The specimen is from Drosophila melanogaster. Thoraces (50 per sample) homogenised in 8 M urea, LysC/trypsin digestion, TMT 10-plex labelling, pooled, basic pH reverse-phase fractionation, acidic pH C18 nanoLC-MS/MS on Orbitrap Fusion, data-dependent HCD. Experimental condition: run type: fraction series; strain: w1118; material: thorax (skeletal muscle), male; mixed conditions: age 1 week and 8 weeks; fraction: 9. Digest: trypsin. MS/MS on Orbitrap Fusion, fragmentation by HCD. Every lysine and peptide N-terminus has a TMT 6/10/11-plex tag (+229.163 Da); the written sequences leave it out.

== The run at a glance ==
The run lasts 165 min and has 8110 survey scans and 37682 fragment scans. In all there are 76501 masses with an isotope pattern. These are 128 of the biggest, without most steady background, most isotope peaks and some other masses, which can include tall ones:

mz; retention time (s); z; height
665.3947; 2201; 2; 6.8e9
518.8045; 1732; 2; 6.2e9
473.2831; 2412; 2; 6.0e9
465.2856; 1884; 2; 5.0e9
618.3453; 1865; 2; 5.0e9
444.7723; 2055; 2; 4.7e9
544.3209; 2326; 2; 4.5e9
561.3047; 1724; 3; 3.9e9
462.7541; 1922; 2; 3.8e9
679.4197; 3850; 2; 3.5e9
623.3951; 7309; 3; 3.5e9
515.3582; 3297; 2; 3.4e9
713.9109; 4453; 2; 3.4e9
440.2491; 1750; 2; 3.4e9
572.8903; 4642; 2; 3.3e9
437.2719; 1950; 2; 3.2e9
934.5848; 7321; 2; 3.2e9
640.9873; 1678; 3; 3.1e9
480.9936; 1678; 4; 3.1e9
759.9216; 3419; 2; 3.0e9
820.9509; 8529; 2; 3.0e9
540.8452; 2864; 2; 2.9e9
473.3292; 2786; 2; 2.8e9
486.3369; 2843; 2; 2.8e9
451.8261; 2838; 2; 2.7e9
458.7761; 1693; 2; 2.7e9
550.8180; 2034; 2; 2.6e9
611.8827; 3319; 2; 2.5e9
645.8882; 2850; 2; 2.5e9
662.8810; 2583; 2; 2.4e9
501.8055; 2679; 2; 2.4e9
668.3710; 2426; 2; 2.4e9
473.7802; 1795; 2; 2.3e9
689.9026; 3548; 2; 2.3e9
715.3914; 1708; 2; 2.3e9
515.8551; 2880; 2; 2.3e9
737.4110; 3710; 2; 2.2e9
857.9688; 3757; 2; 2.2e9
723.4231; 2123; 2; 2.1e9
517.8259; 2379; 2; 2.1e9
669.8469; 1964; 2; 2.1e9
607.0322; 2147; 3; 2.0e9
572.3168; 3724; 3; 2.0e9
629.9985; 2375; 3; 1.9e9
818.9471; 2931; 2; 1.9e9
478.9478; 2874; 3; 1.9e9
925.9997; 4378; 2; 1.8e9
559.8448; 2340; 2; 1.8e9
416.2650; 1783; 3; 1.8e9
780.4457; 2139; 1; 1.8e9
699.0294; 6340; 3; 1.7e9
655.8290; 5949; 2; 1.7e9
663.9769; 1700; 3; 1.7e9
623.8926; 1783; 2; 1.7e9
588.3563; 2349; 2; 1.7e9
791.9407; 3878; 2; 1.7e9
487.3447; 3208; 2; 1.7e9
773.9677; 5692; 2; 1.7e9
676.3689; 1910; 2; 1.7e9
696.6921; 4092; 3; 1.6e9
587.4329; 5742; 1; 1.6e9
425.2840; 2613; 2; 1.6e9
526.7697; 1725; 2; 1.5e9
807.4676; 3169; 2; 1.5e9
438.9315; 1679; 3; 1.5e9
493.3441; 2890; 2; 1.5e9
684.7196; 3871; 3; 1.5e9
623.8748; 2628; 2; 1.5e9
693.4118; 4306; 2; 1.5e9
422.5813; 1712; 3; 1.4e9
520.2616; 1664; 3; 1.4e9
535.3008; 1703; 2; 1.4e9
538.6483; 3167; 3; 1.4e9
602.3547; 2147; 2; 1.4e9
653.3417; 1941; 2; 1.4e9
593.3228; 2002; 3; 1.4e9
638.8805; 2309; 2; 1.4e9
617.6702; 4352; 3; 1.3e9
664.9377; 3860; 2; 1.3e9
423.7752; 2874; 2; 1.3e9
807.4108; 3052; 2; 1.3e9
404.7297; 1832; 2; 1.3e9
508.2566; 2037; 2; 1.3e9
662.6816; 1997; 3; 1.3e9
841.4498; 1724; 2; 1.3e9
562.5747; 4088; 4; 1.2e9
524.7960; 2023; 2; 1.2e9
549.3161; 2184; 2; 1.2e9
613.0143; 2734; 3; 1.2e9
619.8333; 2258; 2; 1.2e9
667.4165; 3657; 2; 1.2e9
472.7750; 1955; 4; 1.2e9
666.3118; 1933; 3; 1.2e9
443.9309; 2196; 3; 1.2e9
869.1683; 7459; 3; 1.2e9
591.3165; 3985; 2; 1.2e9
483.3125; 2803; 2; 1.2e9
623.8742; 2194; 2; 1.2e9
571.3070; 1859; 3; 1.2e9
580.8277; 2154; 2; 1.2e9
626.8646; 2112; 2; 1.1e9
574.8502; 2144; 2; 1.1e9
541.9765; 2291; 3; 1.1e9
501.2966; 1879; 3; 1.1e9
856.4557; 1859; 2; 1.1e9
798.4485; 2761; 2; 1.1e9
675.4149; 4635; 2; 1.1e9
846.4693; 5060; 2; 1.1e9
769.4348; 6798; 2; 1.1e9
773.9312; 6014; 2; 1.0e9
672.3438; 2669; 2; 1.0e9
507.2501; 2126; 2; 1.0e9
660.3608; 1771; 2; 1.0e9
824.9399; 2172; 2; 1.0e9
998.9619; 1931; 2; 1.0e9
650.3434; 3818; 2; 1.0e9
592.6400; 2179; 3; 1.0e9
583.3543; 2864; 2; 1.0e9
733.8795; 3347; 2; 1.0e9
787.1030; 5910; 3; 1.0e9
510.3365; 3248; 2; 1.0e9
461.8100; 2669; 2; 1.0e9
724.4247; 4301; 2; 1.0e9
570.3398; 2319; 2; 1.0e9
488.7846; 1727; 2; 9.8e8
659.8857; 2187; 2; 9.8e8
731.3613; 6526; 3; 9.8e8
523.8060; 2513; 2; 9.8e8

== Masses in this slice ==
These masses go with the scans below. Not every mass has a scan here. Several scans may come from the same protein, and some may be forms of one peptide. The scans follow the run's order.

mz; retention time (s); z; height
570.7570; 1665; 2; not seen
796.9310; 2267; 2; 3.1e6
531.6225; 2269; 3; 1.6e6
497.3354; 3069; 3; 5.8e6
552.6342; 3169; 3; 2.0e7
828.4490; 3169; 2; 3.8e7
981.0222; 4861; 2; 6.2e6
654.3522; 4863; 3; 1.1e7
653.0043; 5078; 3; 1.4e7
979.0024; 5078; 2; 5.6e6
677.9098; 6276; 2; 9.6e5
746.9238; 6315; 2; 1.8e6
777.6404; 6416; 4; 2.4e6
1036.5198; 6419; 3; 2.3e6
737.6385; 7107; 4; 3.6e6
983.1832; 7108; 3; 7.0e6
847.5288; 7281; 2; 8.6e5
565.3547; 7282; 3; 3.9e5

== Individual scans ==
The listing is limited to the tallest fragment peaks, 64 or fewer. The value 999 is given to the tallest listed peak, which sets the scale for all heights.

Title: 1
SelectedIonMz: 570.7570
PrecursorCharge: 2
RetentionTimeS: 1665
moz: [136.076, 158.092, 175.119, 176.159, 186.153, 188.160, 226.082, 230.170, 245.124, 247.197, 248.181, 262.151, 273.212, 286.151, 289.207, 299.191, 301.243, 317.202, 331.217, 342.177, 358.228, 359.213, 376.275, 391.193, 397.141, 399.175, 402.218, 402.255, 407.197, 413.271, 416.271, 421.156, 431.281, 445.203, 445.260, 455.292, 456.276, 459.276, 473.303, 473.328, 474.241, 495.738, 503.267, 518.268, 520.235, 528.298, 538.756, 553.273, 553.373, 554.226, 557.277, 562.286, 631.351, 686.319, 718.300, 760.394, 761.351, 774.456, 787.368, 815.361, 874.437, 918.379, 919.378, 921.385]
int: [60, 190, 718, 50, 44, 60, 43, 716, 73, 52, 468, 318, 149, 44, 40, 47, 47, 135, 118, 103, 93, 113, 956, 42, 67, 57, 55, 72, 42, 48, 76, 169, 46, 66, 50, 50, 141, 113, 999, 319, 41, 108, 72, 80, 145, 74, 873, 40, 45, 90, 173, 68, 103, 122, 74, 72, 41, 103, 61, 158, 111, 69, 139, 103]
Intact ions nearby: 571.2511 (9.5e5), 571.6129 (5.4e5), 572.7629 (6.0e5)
Likeliest peptide: EM[Oxidation]DEESR, probability 0.85
Source protein: Calcium binding EF-hand protein (NUCB1, O16124)
Matched peaks:
| m/z | ion |
|---|---|
| 158.092 | y1-NH3 |
| 175.119 | y1 |
| 230.170 | tag ion |
| 245.124 | y2-NH3 |
| 262.151 | y2 |
| 331.217 | a1 |
| 359.213 | b1 |
| 391.193 | y3 |
| 520.235 | y4 |
| 538.756 | p-CH4SO²⁺ |
| 557.277 | b3-CH4SO |
| 686.319 | b4-CH4SO |
| 718.300 | y6-CH4SO |
| 815.361 | b5-CH4SO |

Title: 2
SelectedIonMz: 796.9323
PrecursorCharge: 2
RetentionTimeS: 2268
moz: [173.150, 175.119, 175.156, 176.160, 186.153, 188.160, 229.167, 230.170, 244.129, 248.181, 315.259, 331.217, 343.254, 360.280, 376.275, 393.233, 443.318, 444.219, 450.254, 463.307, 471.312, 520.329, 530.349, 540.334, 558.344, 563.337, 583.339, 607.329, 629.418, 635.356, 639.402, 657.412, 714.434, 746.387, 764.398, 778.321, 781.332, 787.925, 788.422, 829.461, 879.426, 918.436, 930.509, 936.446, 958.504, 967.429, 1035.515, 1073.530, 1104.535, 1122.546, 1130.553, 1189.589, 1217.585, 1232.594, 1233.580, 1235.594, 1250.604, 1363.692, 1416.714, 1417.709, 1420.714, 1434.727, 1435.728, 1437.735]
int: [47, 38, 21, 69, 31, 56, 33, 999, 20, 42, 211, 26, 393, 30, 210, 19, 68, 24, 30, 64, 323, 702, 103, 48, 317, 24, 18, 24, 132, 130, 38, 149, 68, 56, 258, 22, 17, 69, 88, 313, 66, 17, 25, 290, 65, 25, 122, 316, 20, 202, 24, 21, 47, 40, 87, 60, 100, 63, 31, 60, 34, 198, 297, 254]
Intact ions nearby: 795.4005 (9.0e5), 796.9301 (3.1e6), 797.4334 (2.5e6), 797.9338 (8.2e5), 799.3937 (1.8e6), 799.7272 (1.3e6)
Likeliest peptide: LQSVGDEDGSK, probability 0.99
Source protein: Signal recognition particle receptor subunit beta (Q6IDG2)
Matched peaks:
| m/z | ion |
|---|---|
| 230.170 | tag ion |
| 244.129 | int SVG |
| 315.259 | a1 |
| 343.254 | b1 |
| 376.275 | y1 |
| 443.318 | a2 |
| 463.307 | y2 |
| 471.312 | b2 |
| 520.329 | y3 |
| 530.349 | a3 |
| 540.334 | b3-H2O |
| 558.344 | b3 |
| 629.418 | a4 |
| 635.356 | y4 |
| 639.402 | b4-H2O |
| 657.412 | b4 |
| 714.434 | b5 |
| 746.387 | y5-H2O |
| 764.398 | y5 |
| 787.925 | p-H2O²⁺ |
| 788.422 | p-NH3²⁺ |
| 829.461 | b6 |
| 879.426 | y6 |
| 918.436 | y7-H2O |
| 930.509 | a7 |
| 936.446 | y7 |
| 958.504 | b7 |
| 1035.515 | y8 |
| 1073.530 | b8 |
| 1104.535 | y9-H2O |
| 1122.546 | y9 |
| 1130.553 | b9 |
| 1189.589 | a10 |
| 1217.585 | b10 |
| 1232.594 | y10-H2O |
| 1233.580 | y10-NH3 |
| 1250.604 | y10 |

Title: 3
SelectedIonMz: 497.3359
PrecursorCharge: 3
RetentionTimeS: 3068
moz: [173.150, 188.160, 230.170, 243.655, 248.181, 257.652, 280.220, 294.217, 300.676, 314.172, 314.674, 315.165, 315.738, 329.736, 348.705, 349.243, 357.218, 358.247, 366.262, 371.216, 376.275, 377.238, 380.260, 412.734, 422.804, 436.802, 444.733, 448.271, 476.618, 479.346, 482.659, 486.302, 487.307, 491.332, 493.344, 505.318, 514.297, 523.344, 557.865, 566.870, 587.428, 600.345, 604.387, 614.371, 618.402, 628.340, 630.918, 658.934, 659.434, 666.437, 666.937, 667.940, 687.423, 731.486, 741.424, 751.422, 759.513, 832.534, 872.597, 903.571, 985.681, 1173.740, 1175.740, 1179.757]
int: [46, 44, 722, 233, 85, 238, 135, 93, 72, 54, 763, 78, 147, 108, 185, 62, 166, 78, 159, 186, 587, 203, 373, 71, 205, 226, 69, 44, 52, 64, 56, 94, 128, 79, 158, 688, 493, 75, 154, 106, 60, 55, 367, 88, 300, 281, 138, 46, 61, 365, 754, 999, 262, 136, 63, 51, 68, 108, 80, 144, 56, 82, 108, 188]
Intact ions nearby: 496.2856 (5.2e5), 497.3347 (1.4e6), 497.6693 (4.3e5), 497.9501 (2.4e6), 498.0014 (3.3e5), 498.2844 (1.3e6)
Likeliest peptide: KATLLEK, probability 0.99
Source protein: Unextended protein (uex, A0A0B7P9G0)
Matched peaks:
| m/z | ion |
|---|---|
| 230.170 | tag ion |
| 294.217 | b1²⁺ |
| 329.736 | b2²⁺ |
| 376.275 | y1 |
| 380.260 | b3²⁺ |
| 436.802 | b4²⁺ |
| 487.307 | y2-H2O |
| 491.332 | p-H2O³⁺ |
| 493.344 | b5²⁺ |
| 505.318 | y2 |
| 557.865 | b6²⁺ |
| 587.428 | b1 |
| 618.402 | y3 |
| 731.486 | y4 |
| 759.513 | b3 |
| 832.534 | y5 |
| 872.597 | b4 |
| 903.571 | y6 |
| 985.681 | b5 |
Another precursor seems to contribute: FHNLM[Oxidation]VEK (3+, m/z 497.95): b2 514.297, y3 604.387, b3 628.340, b4 741.424, y4 751.422

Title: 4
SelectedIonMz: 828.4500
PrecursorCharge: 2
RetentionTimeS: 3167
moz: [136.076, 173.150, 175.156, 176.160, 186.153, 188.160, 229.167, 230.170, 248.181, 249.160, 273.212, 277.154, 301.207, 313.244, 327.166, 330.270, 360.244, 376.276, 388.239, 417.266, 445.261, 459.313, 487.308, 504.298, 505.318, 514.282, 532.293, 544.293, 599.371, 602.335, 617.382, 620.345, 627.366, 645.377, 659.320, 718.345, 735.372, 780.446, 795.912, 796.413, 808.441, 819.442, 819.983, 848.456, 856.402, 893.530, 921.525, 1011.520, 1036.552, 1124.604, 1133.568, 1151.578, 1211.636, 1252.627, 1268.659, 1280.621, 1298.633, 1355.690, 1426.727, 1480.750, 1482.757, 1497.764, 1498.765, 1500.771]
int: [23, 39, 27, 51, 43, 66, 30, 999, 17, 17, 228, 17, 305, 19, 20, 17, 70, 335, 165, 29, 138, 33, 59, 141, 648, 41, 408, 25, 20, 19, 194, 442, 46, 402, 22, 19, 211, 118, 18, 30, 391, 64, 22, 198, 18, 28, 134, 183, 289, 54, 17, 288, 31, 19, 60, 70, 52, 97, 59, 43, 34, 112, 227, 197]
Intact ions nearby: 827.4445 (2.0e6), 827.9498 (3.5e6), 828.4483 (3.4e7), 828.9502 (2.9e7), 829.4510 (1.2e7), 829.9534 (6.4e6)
Likeliest peptide: ASGSLYLDDEK, probability 0.99
Source protein: Glucosidase II subunit alpha (GCS2alpha, Q7KMM4)
Matched peaks:
| m/z | ion |
|---|---|
| 136.076 | Y immonium |
| 230.170 | tag ion |
| 249.160 | int LY-CO |
| 273.212 | a1 |
| 277.154 | int LY |
| 301.207 | b1 |
| 360.244 | a2 |
| 376.276 | y1 |
| 388.239 | b2 |
| 417.266 | a3 |
| 445.261 | b3 |
| 487.308 | y2-H2O |
| 504.298 | a4 |
| 505.318 | y2 |
| 514.282 | b4-H2O |
| 532.293 | b4 |
| 602.335 | y3-H2O |
| 617.382 | a5 |
| 620.345 | y3 |
| 627.366 | b5-H2O |
| 645.377 | b5 |
| 718.345 | y4-NH3 |
| 735.372 | y4 |
| 780.446 | a6 |
| 808.441 | b6 |
| 819.442 | p-H2O²⁺ |
| 848.456 | y5 |
| 893.530 | a7 |
| 921.525 | b7 |
| 1011.520 | y6 |
| 1036.552 | b8 |
| 1124.604 | y7 |
| 1133.568 | b9-H2O |
| 1151.578 | b9 |
| 1211.636 | y8 |
| 1252.627 | a10 |
| 1268.659 | y9 |
| 1280.621 | b10 |
| 1355.690 | y10 |

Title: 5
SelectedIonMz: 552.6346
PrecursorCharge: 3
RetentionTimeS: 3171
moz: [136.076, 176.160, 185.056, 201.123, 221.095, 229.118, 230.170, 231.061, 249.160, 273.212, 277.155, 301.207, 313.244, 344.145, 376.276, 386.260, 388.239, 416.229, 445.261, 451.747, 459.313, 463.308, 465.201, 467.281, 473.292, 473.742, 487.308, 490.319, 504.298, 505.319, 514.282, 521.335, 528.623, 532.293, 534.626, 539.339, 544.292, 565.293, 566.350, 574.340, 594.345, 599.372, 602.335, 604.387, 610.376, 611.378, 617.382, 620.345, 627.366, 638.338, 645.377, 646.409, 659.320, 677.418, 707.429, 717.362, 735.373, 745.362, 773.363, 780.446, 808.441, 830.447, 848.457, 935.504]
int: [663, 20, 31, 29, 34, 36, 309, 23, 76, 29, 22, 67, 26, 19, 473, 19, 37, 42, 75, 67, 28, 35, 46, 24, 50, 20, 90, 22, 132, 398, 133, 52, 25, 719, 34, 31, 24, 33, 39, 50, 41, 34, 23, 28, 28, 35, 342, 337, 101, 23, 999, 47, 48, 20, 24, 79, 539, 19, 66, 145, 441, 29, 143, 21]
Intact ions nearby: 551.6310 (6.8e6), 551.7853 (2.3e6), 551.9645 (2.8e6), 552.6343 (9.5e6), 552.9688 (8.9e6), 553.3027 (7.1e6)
The same neutral mass as scan 4, at another charge and at about the same time. The peaks in common include scan 4's b4, b5, b6, y1, y2, y3, y4 and y5.
Likeliest peptide: ASGSLYLDDEK, probability 0.99
Source protein: Glucosidase II subunit alpha (GCS2alpha, Q7KMM4)
Matched peaks:
| m/z | ion |
|---|---|
| 136.076 | Y immonium |
| 201.123 | int SL |
| 229.118 | int LD |
| 230.170 | tag ion |
| 231.061 | int DD |
| 249.160 | int LY-CO |
| 273.212 | a1 |
| 277.155 | int LY |
| 301.207 | b1 |
| 344.145 | int LDD |
| 376.276 | y1 |
| 388.239 | b2 |
| 445.261 | b3 |
| 487.308 | y2-H2O |
| 504.298 | a4 |
| 505.319 | y2 |
| 514.282 | b4-H2O |
| 532.293 | b4 |
| 602.335 | y3-H2O |
| 617.382 | a5 |
| 620.345 | y3 |
| 627.366 | b5-H2O |
| 645.377 | b5 |
| 717.362 | y4-H2O |
| 735.373 | y4 |
| 780.446 | a6 |
| 808.441 | b6 |
| 830.447 | y5-H2O |
| 848.457 | y5 |

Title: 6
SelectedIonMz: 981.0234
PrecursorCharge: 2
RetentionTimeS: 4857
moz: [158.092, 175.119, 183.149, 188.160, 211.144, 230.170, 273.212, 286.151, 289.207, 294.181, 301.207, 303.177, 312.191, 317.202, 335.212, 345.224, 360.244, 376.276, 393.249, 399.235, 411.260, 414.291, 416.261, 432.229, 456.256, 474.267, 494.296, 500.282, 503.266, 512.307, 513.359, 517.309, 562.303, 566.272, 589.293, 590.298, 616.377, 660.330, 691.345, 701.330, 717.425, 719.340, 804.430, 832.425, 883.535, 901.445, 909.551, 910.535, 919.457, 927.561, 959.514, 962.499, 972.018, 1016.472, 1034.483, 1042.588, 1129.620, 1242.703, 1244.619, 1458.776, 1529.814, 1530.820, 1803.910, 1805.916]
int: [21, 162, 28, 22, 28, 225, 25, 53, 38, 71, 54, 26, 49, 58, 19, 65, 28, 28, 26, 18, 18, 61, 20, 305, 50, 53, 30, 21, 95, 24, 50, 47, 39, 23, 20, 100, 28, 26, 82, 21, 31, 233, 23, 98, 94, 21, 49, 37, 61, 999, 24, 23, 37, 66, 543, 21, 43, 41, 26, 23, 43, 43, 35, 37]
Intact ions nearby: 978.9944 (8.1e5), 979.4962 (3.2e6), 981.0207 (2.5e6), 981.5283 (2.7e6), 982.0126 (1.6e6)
Likeliest peptide: SDASELSDPLTVTLQR, probability 0.99
Source protein: Myomesin and myosin binding protein (MnM, Q9VZT8)
Matched peaks:
| m/z | ion |
|---|---|
| 158.092 | y1-NH3 |
| 175.119 | y1 |
| 183.149 | int PL-CO |
| 211.144 | int PL |
| 230.170 | tag ion |
| 286.151 | y2-NH3 |
| 289.207 | a1 |
| 294.181 | int PLT-H2O |
| 303.177 | y2 |
| 312.191 | int PLT |
| 317.202 | b1 |
| 399.235 | y3-NH3 |
| 411.260 | int PLTV |
| 416.261 | y3 |
| 432.229 | b2 |
| 500.282 | y4-NH3 |
| 503.266 | b3 |
| 512.307 | int PLTVT |
| 517.309 | y4 |
| 562.303 | a4 |
| 590.298 | b4 |
| 616.377 | y5 |
| 691.345 | a5 |
| 701.330 | b5-H2O |
| 717.425 | y6 |
| 719.340 | b5 |
| 804.430 | a6 |
| 832.425 | b6 |
| 901.445 | b7-H2O |
| 909.551 | y8-H2O |
| 910.535 | y8-NH3 |
| 919.457 | b7 |
| 927.561 | y8 |
| 972.018 | p-H2O²⁺ |
| 1016.472 | b8-H2O |
| 1034.483 | b8 |
| 1042.588 | y9 |
| 1129.620 | y10 |
| 1242.703 | y11 |
| 1244.619 | b10 |
| 1458.776 | y13 |
| 1529.814 | y14 |
| 1530.820 | y14 iso1 |

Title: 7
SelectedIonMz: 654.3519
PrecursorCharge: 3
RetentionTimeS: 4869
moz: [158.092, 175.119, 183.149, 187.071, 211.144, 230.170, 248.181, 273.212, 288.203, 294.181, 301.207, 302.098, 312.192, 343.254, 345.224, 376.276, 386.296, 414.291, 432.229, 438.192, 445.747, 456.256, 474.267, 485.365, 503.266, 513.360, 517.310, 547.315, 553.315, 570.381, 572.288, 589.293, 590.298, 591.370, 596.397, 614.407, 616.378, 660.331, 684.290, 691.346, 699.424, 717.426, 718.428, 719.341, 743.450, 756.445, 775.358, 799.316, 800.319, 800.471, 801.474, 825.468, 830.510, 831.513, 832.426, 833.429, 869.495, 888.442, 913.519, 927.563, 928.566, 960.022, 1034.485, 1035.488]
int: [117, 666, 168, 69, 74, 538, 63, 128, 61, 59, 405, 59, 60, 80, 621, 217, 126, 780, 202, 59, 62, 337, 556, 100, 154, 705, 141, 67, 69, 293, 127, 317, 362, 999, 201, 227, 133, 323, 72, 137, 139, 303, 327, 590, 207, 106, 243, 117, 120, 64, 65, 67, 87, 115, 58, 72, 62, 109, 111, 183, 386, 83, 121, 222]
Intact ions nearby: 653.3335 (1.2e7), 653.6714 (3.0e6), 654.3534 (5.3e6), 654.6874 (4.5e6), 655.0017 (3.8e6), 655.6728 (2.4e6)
The same neutral mass as scan 6, at another charge and at about the same time. Shared peaks include scan 6's b5, b6, b8, y1, y4, y5, y6 and y8.
Likeliest peptide: SDASELSDPLTVTLQR, probability 0.99
Source protein: Myomesin and myosin binding protein (MnM, Q9VZT8)
Matched peaks:
| m/z | ion |
|---|---|
| 158.092 | y1-NH3 |
| 175.119 | y1 |
| 230.170 | tag ion |
| 294.181 | int PLT-H2O |
| 312.192 | int PLT |
| 432.229 | b2 |
| 503.266 | b3 |
| 517.310 | y4 |
| 572.288 | b4-H2O |
| 590.298 | b4 |
| 616.378 | y5 |
| 691.346 | a5 |
| 717.426 | y6 |
| 719.341 | b5 |
| 830.510 | y7 |
| 832.426 | b6 |
| 927.563 | y8 |
| 1034.485 | b8 |

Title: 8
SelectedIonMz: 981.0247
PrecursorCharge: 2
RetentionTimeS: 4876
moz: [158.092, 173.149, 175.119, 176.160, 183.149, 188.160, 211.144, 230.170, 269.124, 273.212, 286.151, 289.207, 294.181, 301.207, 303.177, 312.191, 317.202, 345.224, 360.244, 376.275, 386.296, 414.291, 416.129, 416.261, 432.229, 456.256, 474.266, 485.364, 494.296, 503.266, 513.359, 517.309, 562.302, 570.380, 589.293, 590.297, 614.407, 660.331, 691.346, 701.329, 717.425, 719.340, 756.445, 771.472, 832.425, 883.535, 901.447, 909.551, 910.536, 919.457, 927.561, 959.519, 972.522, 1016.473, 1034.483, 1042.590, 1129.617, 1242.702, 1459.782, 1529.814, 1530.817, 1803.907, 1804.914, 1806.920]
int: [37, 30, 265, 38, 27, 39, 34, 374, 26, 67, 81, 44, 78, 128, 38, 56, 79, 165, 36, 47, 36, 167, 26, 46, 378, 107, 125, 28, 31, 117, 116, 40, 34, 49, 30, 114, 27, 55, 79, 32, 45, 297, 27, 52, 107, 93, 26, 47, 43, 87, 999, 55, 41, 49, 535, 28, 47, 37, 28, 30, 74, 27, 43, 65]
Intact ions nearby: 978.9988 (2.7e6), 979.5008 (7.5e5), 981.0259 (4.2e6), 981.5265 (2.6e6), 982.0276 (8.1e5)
The same neutral mass as scan 7, in a different charge state and at about the same time. Recurring here: scan 7's b4, b5, b6, b8, y1, y4, y6 and y8.
Likeliest peptide: SDASELSDPLTVTLQR, probability 0.99
Source protein: Myomesin and myosin binding protein (MnM, Q9VZT8)
Matched peaks:
| m/z | ion |
|---|---|
| 158.092 | y1-NH3 |
| 175.119 | y1 |
| 183.149 | int PL-CO |
| 211.144 | int PL |
| 230.170 | tag ion |
| 286.151 | y2-NH3 |
| 289.207 | a1 |
| 294.181 | int PLT-H2O |
| 303.177 | y2 |
| 312.191 | int PLT |
| 317.202 | b1 |
| 416.261 | y3 |
| 432.229 | b2 |
| 503.266 | b3 |
| 517.309 | y4 |
| 562.302 | a4 |
| 590.297 | b4 |
| 691.346 | a5 |
| 701.329 | b5-H2O |
| 717.425 | y6 |
| 719.340 | b5 |
| 832.425 | b6 |
| 901.447 | b7-H2O |
| 909.551 | y8-H2O |
| 910.536 | y8-NH3 |
| 919.457 | b7 |
| 927.561 | y8 |
| 1016.473 | b8-H2O |
| 1034.483 | b8 |
| 1042.590 | y9 |
| 1129.617 | y10 |
| 1242.702 | y11 |
| 1529.814 | y14 |

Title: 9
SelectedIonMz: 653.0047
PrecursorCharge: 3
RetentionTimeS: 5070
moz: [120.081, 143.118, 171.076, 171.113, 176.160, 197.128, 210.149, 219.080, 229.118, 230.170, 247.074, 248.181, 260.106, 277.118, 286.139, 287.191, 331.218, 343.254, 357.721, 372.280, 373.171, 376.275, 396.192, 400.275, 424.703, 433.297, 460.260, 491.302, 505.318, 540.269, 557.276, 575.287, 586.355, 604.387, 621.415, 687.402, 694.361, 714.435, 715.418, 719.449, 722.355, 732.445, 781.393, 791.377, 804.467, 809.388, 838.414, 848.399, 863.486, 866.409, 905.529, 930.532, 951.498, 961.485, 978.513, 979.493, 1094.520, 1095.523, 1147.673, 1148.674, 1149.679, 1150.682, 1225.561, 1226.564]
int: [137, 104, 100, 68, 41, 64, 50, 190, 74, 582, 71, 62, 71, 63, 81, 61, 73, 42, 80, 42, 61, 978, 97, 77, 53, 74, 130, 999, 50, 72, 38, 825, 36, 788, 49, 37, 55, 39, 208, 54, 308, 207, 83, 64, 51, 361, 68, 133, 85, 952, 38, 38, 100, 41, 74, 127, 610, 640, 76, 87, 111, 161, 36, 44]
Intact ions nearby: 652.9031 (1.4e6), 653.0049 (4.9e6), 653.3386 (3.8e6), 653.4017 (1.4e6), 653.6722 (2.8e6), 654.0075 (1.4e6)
Likeliest peptide: TEDFSGIDMQLDK, probability 0.99
Source protein: NADPH:adrenodoxin oxidoreductase, mitochondrial (dare, Q9V3T9)
Matched peaks:
| m/z | ion |
|---|---|
| 120.081 | F immonium |
| 143.118 | int GI-CO |
| 171.113 | int GI |
| 219.080 | int DM-CO |
| 229.118 | int ID |
| 230.170 | tag ion |
| 247.074 | int DM |
| 260.106 | int MQ |
| 286.139 | int GID |
| 331.218 | b1 |
| 357.721 | y4-H2O²⁺ |
| 373.171 | int SGID |
| 376.275 | y1 |
| 460.260 | b2 |
| 491.302 | y2 |
| 557.276 | b3-H2O |
| 575.287 | b3 |
| 604.387 | y3 |
| 694.361 | a4 |
| 714.435 | y4-H2O |
| 715.418 | y4-NH3 |
| 722.355 | b4 |
| 732.445 | y4 |
| 781.393 | a5 |
| 791.377 | b5-H2O |
| 809.388 | b5 |
| 838.414 | a6 |
| 848.399 | b6-H2O |
| 863.486 | y5 |
| 866.409 | b6 |
| 951.498 | a7 |
| 961.485 | b7-H2O |
| 978.513 | y6 |
| 979.493 | b7 |
| 1094.520 | b8 |
| 1095.523 | b8 iso1 |
| 1225.561 | b9 |
| 1226.564 | b9 iso1 |

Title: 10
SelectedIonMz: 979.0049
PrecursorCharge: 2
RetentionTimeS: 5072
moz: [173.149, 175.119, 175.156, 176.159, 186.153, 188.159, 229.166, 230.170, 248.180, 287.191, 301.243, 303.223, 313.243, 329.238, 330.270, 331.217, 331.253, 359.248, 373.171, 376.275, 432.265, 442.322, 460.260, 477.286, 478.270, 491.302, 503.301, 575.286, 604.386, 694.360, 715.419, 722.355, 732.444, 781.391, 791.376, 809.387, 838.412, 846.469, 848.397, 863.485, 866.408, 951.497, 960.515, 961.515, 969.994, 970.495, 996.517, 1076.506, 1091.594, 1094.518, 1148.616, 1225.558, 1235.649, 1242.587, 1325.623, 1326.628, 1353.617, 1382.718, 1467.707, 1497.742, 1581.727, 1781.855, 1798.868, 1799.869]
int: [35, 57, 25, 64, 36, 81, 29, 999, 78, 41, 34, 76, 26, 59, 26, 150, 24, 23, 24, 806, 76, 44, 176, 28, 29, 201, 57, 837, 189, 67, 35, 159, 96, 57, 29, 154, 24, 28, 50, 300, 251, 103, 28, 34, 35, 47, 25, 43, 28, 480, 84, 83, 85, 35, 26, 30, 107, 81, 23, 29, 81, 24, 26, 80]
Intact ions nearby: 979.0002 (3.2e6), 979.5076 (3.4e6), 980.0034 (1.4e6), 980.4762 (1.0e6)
Same neutral mass as scan 9, in a different charge state and at about the same time. Recurring here: scan 9's b6, b8, b9, y1, y2, y3, y4 and y5.
Likeliest peptide: TEDFSGIDMQLDK, probability 0.99
Source protein: NADPH:adrenodoxin oxidoreductase, mitochondrial (dare, Q9V3T9)
Matched peaks:
| m/z | ion |
|---|---|
| 230.170 | tag ion |
| 303.223 | a1 |
| 331.217 | b1 |
| 359.248 | y1-NH3 |
| 373.171 | int SGID |
| 376.275 | y1 |
| 432.265 | a2 |
| 460.260 | b2 |
| 491.302 | y2 |
| 575.286 | b3 |
| 604.386 | y3 |
| 694.360 | a4 |
| 715.419 | y4-NH3 |
| 722.355 | b4 |
| 732.444 | y4 |
| 781.391 | a5 |
| 791.376 | b5-H2O |
| 809.387 | b5 |
| 838.412 | a6 |
| 848.397 | b6-H2O |
| 863.485 | y5 |
| 866.408 | b6 |
| 969.994 | p-H2O²⁺ |
| 970.495 | p-NH3²⁺ |
| 1076.506 | b8-H2O |
| 1091.594 | y7 |
| 1094.518 | b8 |
| 1148.616 | y8 |
| 1225.558 | b9 |
| 1235.649 | y9 |
| 1325.623 | a10 |
| 1326.628 | a10 iso1 |
| 1353.617 | b10 |
| 1382.718 | y10 |
| 1497.742 | y11 |
| 1581.727 | b12 |

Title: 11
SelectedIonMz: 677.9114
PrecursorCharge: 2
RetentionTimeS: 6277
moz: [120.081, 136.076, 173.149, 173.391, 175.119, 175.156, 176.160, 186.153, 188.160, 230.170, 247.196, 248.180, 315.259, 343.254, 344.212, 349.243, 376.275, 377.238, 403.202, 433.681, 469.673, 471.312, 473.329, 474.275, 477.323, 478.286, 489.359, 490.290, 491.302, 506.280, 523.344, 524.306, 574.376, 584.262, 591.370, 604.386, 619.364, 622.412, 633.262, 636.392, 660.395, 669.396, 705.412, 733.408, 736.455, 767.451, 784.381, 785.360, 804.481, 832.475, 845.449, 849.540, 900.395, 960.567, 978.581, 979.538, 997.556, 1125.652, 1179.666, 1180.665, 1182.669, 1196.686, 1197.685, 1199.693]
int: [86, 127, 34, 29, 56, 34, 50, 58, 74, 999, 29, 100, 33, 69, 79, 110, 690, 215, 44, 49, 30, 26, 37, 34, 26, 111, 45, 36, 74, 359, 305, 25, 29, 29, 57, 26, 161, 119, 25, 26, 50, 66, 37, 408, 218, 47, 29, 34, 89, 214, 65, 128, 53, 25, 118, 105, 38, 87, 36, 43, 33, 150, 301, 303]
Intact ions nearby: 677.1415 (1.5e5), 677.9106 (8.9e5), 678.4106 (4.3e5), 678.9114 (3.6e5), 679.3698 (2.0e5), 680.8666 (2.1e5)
Likeliest peptide: FEIFVNK, probability 0.35
Source protein: RE51913p (CG32006, Q8SX31), if the peptide is right
Matched peaks:
| m/z | ion |
|---|---|
| 120.081 | F immonium |
| 230.170 | tag ion |
| 349.243 | a1 |
| 376.275 | y1 |
| 377.238 | b1 |
| 478.286 | a2 |
| 506.280 | b2 |
| 591.370 | a3 |
| 619.364 | b3 |
| 669.396 | p-NH3²⁺ |
| 736.455 | y4 |
| 849.540 | y5 |
| 960.567 | y6-H2O |
| 978.581 | y6 |
| 979.538 | b6 |

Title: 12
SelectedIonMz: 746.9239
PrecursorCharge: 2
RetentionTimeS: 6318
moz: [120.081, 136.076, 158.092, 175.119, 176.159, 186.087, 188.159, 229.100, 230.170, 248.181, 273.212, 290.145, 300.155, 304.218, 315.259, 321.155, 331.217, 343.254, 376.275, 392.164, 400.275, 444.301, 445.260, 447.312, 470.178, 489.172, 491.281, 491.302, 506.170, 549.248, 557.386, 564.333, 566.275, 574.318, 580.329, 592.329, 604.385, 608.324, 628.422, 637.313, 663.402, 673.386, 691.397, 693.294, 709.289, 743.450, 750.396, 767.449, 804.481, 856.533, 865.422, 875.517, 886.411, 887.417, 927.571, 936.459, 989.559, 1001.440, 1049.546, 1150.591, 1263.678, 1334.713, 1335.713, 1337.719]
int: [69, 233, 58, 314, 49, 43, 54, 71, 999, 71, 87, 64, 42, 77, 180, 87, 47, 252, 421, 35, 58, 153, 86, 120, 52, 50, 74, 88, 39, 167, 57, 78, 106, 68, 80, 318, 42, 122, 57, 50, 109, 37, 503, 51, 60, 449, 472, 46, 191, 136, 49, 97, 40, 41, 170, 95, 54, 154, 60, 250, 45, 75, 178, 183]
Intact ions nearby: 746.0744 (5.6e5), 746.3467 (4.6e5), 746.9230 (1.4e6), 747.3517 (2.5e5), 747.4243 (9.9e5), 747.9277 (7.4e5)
Likeliest peptide: ITIADLAPMYR, probability 0.99
Source protein: LD45152p (Sf3b2, Q9VQK7)
Matched peaks:
| m/z | ion |
|---|---|
| 136.076 | Y immonium |
| 158.092 | y1-NH3 |
| 175.119 | y1 |
| 230.170 | tag ion |
| 300.155 | int IAD |
| 315.259 | a1 |
| 321.155 | y2-NH3 |
| 343.254 | b1 |
| 392.164 | int PMY |
| 444.301 | b2 |
| 549.248 | y4-NH3 |
| 557.386 | b3 |
| 566.275 | y4 |
| 628.422 | b4 |
| 637.313 | y5 |
| 743.450 | b5 |
| 750.396 | y6 |
| 856.533 | b6 |
| 865.422 | y7 |
| 927.571 | b7 |
| 936.459 | y8 |
| 1049.546 | y9 |
| 1150.591 | y10 |

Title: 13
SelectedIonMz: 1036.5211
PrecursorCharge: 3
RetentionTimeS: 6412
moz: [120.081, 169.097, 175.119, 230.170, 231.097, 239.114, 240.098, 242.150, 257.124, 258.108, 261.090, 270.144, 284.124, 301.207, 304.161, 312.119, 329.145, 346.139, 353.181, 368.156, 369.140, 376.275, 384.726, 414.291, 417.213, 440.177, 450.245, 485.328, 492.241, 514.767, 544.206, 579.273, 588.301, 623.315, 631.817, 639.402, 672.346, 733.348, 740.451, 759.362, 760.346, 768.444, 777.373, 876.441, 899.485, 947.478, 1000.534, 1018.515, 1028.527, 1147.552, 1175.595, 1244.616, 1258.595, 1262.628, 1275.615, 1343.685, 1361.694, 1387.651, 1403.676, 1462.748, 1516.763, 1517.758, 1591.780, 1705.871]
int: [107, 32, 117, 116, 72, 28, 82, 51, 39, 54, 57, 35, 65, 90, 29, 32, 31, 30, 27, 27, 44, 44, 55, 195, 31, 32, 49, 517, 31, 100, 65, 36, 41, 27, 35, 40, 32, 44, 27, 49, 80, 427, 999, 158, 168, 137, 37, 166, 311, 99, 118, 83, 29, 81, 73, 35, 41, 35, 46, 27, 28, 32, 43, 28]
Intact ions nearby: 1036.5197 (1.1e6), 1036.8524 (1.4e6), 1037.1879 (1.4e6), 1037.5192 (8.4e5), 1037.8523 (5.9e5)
Likeliest peptide: AIAPGEMEFSVTELQQEAAVPTSSTER, probability 0.99
Source protein: NADPH:adrenodoxin oxidoreductase, mitochondrial (dare, Q9V3T9)
Matched peaks:
| m/z | ion |
|---|---|
| 120.081 | F immonium |
| 169.097 | int AP |
| 175.119 | y1 |
| 230.170 | tag ion |
| 231.097 | int TE |
| 240.098 | int QE-H2O |
| 242.150 | int LQ |
| 257.124 | int QQ |
| 258.108 | int QE |
| 261.090 | int EM |
| 284.124 | int PGE |
| 301.207 | b1 |
| 304.161 | y2 |
| 329.145 | int QEA |
| 414.291 | b2 |
| 485.328 | b3 |
| 492.241 | y4 |
| 544.206 | int PGEME |
| 579.273 | y5 |
| 639.402 | b5 |
| 740.451 | a6 |
| 759.362 | y7-H2O |
| 760.346 | y7-NH3 |
| 768.444 | b6 |
| 777.373 | y7 |
| 876.441 | y8 |
| 899.485 | b7 |
| 947.478 | y9 |
| 1000.534 | a8 |
| 1018.515 | y10 |
| 1028.527 | b8 |
| 1147.552 | y11 |
| 1175.595 | b9 |
| 1244.616 | b10-H2O |
| 1258.595 | y12-NH3 |
| 1262.628 | b10 |
| 1275.615 | y12 |
| 1343.685 | b11-H2O |
| 1361.694 | b11 |
| 1403.676 | y13 |
| 1462.748 | b12 |
| 1516.763 | y14 |
| 1517.758 | y14 iso1 |
| 1591.780 | b13 |

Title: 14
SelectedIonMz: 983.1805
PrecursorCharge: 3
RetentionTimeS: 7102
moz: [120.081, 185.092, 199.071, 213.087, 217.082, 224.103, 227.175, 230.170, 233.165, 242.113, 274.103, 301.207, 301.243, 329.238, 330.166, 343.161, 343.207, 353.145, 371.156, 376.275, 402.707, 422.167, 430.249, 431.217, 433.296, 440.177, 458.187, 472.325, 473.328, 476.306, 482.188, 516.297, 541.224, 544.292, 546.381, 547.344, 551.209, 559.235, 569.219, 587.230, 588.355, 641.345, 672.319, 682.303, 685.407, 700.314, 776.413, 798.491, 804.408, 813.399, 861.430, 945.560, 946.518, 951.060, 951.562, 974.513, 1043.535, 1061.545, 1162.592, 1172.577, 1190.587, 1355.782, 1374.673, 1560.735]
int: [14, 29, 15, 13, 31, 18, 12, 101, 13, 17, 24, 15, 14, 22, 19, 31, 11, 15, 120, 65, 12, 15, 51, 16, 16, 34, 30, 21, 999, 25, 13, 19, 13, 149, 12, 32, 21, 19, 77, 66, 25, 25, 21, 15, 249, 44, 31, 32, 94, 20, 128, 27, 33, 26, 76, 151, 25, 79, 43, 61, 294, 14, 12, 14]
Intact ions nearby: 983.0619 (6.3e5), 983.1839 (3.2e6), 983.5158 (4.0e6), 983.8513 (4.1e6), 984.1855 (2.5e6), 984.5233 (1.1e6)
Likeliest peptide: AENPYGLSEPSGESELLFIPDPK, probability 0.99
Source protein: Myomesin and myosin binding protein (MnM, Q9VZT8)
Matched peaks:
| m/z | ion |
|---|---|
| 120.081 | F immonium |
| 185.092 | int PS |
| 199.071 | int SE-H2O |
| 213.087 | int PD |
| 217.082 | int SE |
| 224.103 | int PSG-H2O |
| 227.175 | int LL |
| 230.170 | tag ion |
| 242.113 | int PSG |
| 274.103 | int SGE |
| 301.207 | b1 |
| 330.166 | int LSE |
| 343.207 | y4²⁺ |
| 371.156 | int EPSG |
| 376.275 | y1 |
| 430.249 | b2 |
| 458.187 | int PSGES |
| 473.328 | y2 |
| 516.297 | a3 |
| 544.292 | b3 |
| 587.230 | int PSGESE |
| 588.355 | y3 |
| 641.345 | b4 |
| 685.407 | y4 |
| 776.413 | a5 |
| 798.491 | y5 |
| 804.408 | b5 |
| 861.430 | b6 |
| 945.560 | y6 |
| 946.518 | a7 |
| 974.513 | b7 |
| 1043.535 | b8-H2O |
| 1061.545 | b8 |
| 1162.592 | a9 |
| 1172.577 | b9-H2O |
| 1190.587 | b9 |
| 1374.673 | b11 |
| 1560.735 | b13 |

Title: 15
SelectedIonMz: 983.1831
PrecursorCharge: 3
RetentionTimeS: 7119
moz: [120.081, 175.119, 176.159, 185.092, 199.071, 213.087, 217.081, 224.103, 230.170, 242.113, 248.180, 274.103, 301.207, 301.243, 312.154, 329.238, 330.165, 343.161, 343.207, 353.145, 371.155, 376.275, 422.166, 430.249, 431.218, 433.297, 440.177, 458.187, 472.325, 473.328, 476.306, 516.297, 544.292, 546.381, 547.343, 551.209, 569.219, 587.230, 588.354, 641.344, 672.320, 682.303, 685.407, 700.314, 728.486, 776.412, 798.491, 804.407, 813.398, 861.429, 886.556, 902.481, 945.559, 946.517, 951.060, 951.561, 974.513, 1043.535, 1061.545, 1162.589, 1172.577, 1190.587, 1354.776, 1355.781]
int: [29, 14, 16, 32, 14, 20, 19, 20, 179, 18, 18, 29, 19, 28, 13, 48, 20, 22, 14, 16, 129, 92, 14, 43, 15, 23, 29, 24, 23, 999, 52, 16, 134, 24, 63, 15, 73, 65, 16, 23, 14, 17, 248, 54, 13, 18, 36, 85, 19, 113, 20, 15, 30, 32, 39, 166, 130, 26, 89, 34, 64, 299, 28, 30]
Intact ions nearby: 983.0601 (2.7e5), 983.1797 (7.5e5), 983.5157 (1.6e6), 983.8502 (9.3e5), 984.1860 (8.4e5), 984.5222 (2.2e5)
Same precursor as scan 14 and at about the same time. The peaks in common include scan 14's b9, y1, y2, y3, y4, y4²⁺, y5 and y6.
Likeliest peptide: AENPYGLSEPSGESELLFIPDPK, probability 0.99
Source protein: Myomesin and myosin binding protein (MnM, Q9VZT8)
Matched peaks:
| m/z | ion |
|---|---|
| 120.081 | F immonium |
| 185.092 | int PS |
| 199.071 | int SE-H2O |
| 213.087 | int PD |
| 217.081 | int SE |
| 224.103 | int PSG-H2O |
| 230.170 | tag ion |
| 242.113 | int PSG |
| 274.103 | int SGE |
| 301.207 | b1 |
| 312.154 | int LSE-H2O |
| 330.165 | int LSE |
| 343.207 | y4²⁺ |
| 371.155 | int EPSG |
| 376.275 | y1 |
| 430.249 | b2 |
| 458.187 | int PSGES |
| 473.328 | y2 |
| 516.297 | a3 |
| 544.292 | b3 |
| 587.230 | int PSGESE |
| 588.354 | y3 |
| 641.344 | b4 |
| 685.407 | y4 |
| 776.412 | a5 |
| 798.491 | y5 |
| 804.407 | b5 |
| 861.429 | b6 |
| 945.559 | y6 |
| 946.517 | a7 |
| 974.513 | b7 |
| 1043.535 | b8-H2O |
| 1061.545 | b8 |
| 1162.589 | a9 |
| 1172.577 | b9-H2O |
| 1190.587 | b9 |

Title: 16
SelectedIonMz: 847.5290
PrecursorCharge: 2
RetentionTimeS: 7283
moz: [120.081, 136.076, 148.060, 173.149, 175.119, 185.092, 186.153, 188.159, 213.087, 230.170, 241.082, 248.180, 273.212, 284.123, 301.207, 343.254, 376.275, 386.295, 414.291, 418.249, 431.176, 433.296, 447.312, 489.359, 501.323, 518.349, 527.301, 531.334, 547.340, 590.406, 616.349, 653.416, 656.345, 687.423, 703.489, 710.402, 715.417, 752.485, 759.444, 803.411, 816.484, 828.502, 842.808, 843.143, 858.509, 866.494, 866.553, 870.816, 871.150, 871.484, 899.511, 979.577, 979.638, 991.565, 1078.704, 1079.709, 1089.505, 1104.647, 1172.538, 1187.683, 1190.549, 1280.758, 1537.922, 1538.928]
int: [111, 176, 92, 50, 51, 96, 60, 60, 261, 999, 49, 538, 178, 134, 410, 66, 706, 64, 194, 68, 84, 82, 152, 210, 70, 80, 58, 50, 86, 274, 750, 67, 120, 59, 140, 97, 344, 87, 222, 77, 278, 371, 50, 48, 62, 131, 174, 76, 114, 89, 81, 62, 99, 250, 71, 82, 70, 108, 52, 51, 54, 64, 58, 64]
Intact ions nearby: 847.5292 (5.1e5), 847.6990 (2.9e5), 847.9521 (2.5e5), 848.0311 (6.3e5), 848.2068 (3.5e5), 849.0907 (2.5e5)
Likeliest peptide: AISDVIYITIK, probability 0.99
Source protein: Unextended protein (uex, A0A0B7P9G0)
Matched peaks:
| m/z | ion |
|---|---|
| 136.076 | Y immonium |
| 230.170 | tag ion |
| 273.212 | a1 |
| 301.207 | b1 |
| 376.275 | y1 |
| 386.295 | a2 |
| 414.291 | b2 |
| 489.359 | y2 |
| 501.323 | b3 |
| 590.406 | y3 |
| 616.349 | b4 |
| 687.423 | a5 |
| 703.489 | y4 |
| 715.417 | b5 |
| 828.502 | b6 |
| 866.553 | y5 |
| 979.638 | y6 |
| 991.565 | b7 |
| 1078.704 | y7 |
| 1079.709 | y7 iso1 |
| 1104.647 | b8 |
| 1187.683 | b9-H2O |
| 1280.758 | y9 |

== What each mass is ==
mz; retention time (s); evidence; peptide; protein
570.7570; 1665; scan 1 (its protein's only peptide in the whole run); EM[Oxidation]DEESR; NUCB1 (rests on one peptide)
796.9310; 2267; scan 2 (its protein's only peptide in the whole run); LQSVGDEDGSK; Signal recognition particle receptor subunit beta (Q6IDG2) (rests on one peptide)
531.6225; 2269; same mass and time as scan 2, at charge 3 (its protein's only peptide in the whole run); LQSVGDEDGSK; Signal recognition particle receptor subunit beta (Q6IDG2) (rests on one peptide)
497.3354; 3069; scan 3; KATLLEK; uex
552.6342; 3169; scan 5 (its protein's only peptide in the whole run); ASGSLYLDDEK; GCS2alpha (rests on one peptide)
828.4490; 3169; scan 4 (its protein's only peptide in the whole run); ASGSLYLDDEK; GCS2alpha (rests on one peptide)
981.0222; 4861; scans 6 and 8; SDASELSDPLTVTLQR; MnM
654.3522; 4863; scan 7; SDASELSDPLTVTLQR; MnM
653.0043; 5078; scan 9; TEDFSGIDMQLDK; dare
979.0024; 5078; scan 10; TEDFSGIDMQLDK; dare
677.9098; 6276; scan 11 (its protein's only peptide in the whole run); FEIFVNK (only a guess); RE51913p (Q8SX31), if the peptide is right (rests on one peptide)
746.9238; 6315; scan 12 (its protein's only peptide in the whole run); ITIADLAPMYR; Sf3b2 (rests on one peptide)
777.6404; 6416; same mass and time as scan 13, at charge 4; AIAPGEMEFSVTELQQEAAVPTSSTER; dare
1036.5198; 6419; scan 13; AIAPGEMEFSVTELQQEAAVPTSSTER; dare
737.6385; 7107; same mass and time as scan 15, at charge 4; AENPYGLSEPSGESELLFIPDPK; MnM
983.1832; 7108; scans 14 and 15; AENPYGLSEPSGESELLFIPDPK; MnM
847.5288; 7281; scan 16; AISDVIYITIK; uex
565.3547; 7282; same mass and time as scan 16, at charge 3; AISDVIYITIK; uex

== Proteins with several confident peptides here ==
- Scans 3 and 16: 2 peptides of Unextended protein (uex, A0A0B7P9G0). These scans cover residues 683-693 and 702-708 of its 834 residues.
- Scans 6, 7, 8, 14 and 15: 2 peptides of Myomesin and myosin binding protein (MnM, Q9VZT8). These scans cover residues 117-132 and 401-423 of its 1443 residues.
- Scans 9, 10 and 13: 2 peptides of NADPH:adrenodoxin oxidoreductase, mitochondrial (dare, Q9V3T9). These scans cover residues 248-260 and 298-324 of its 466 residues.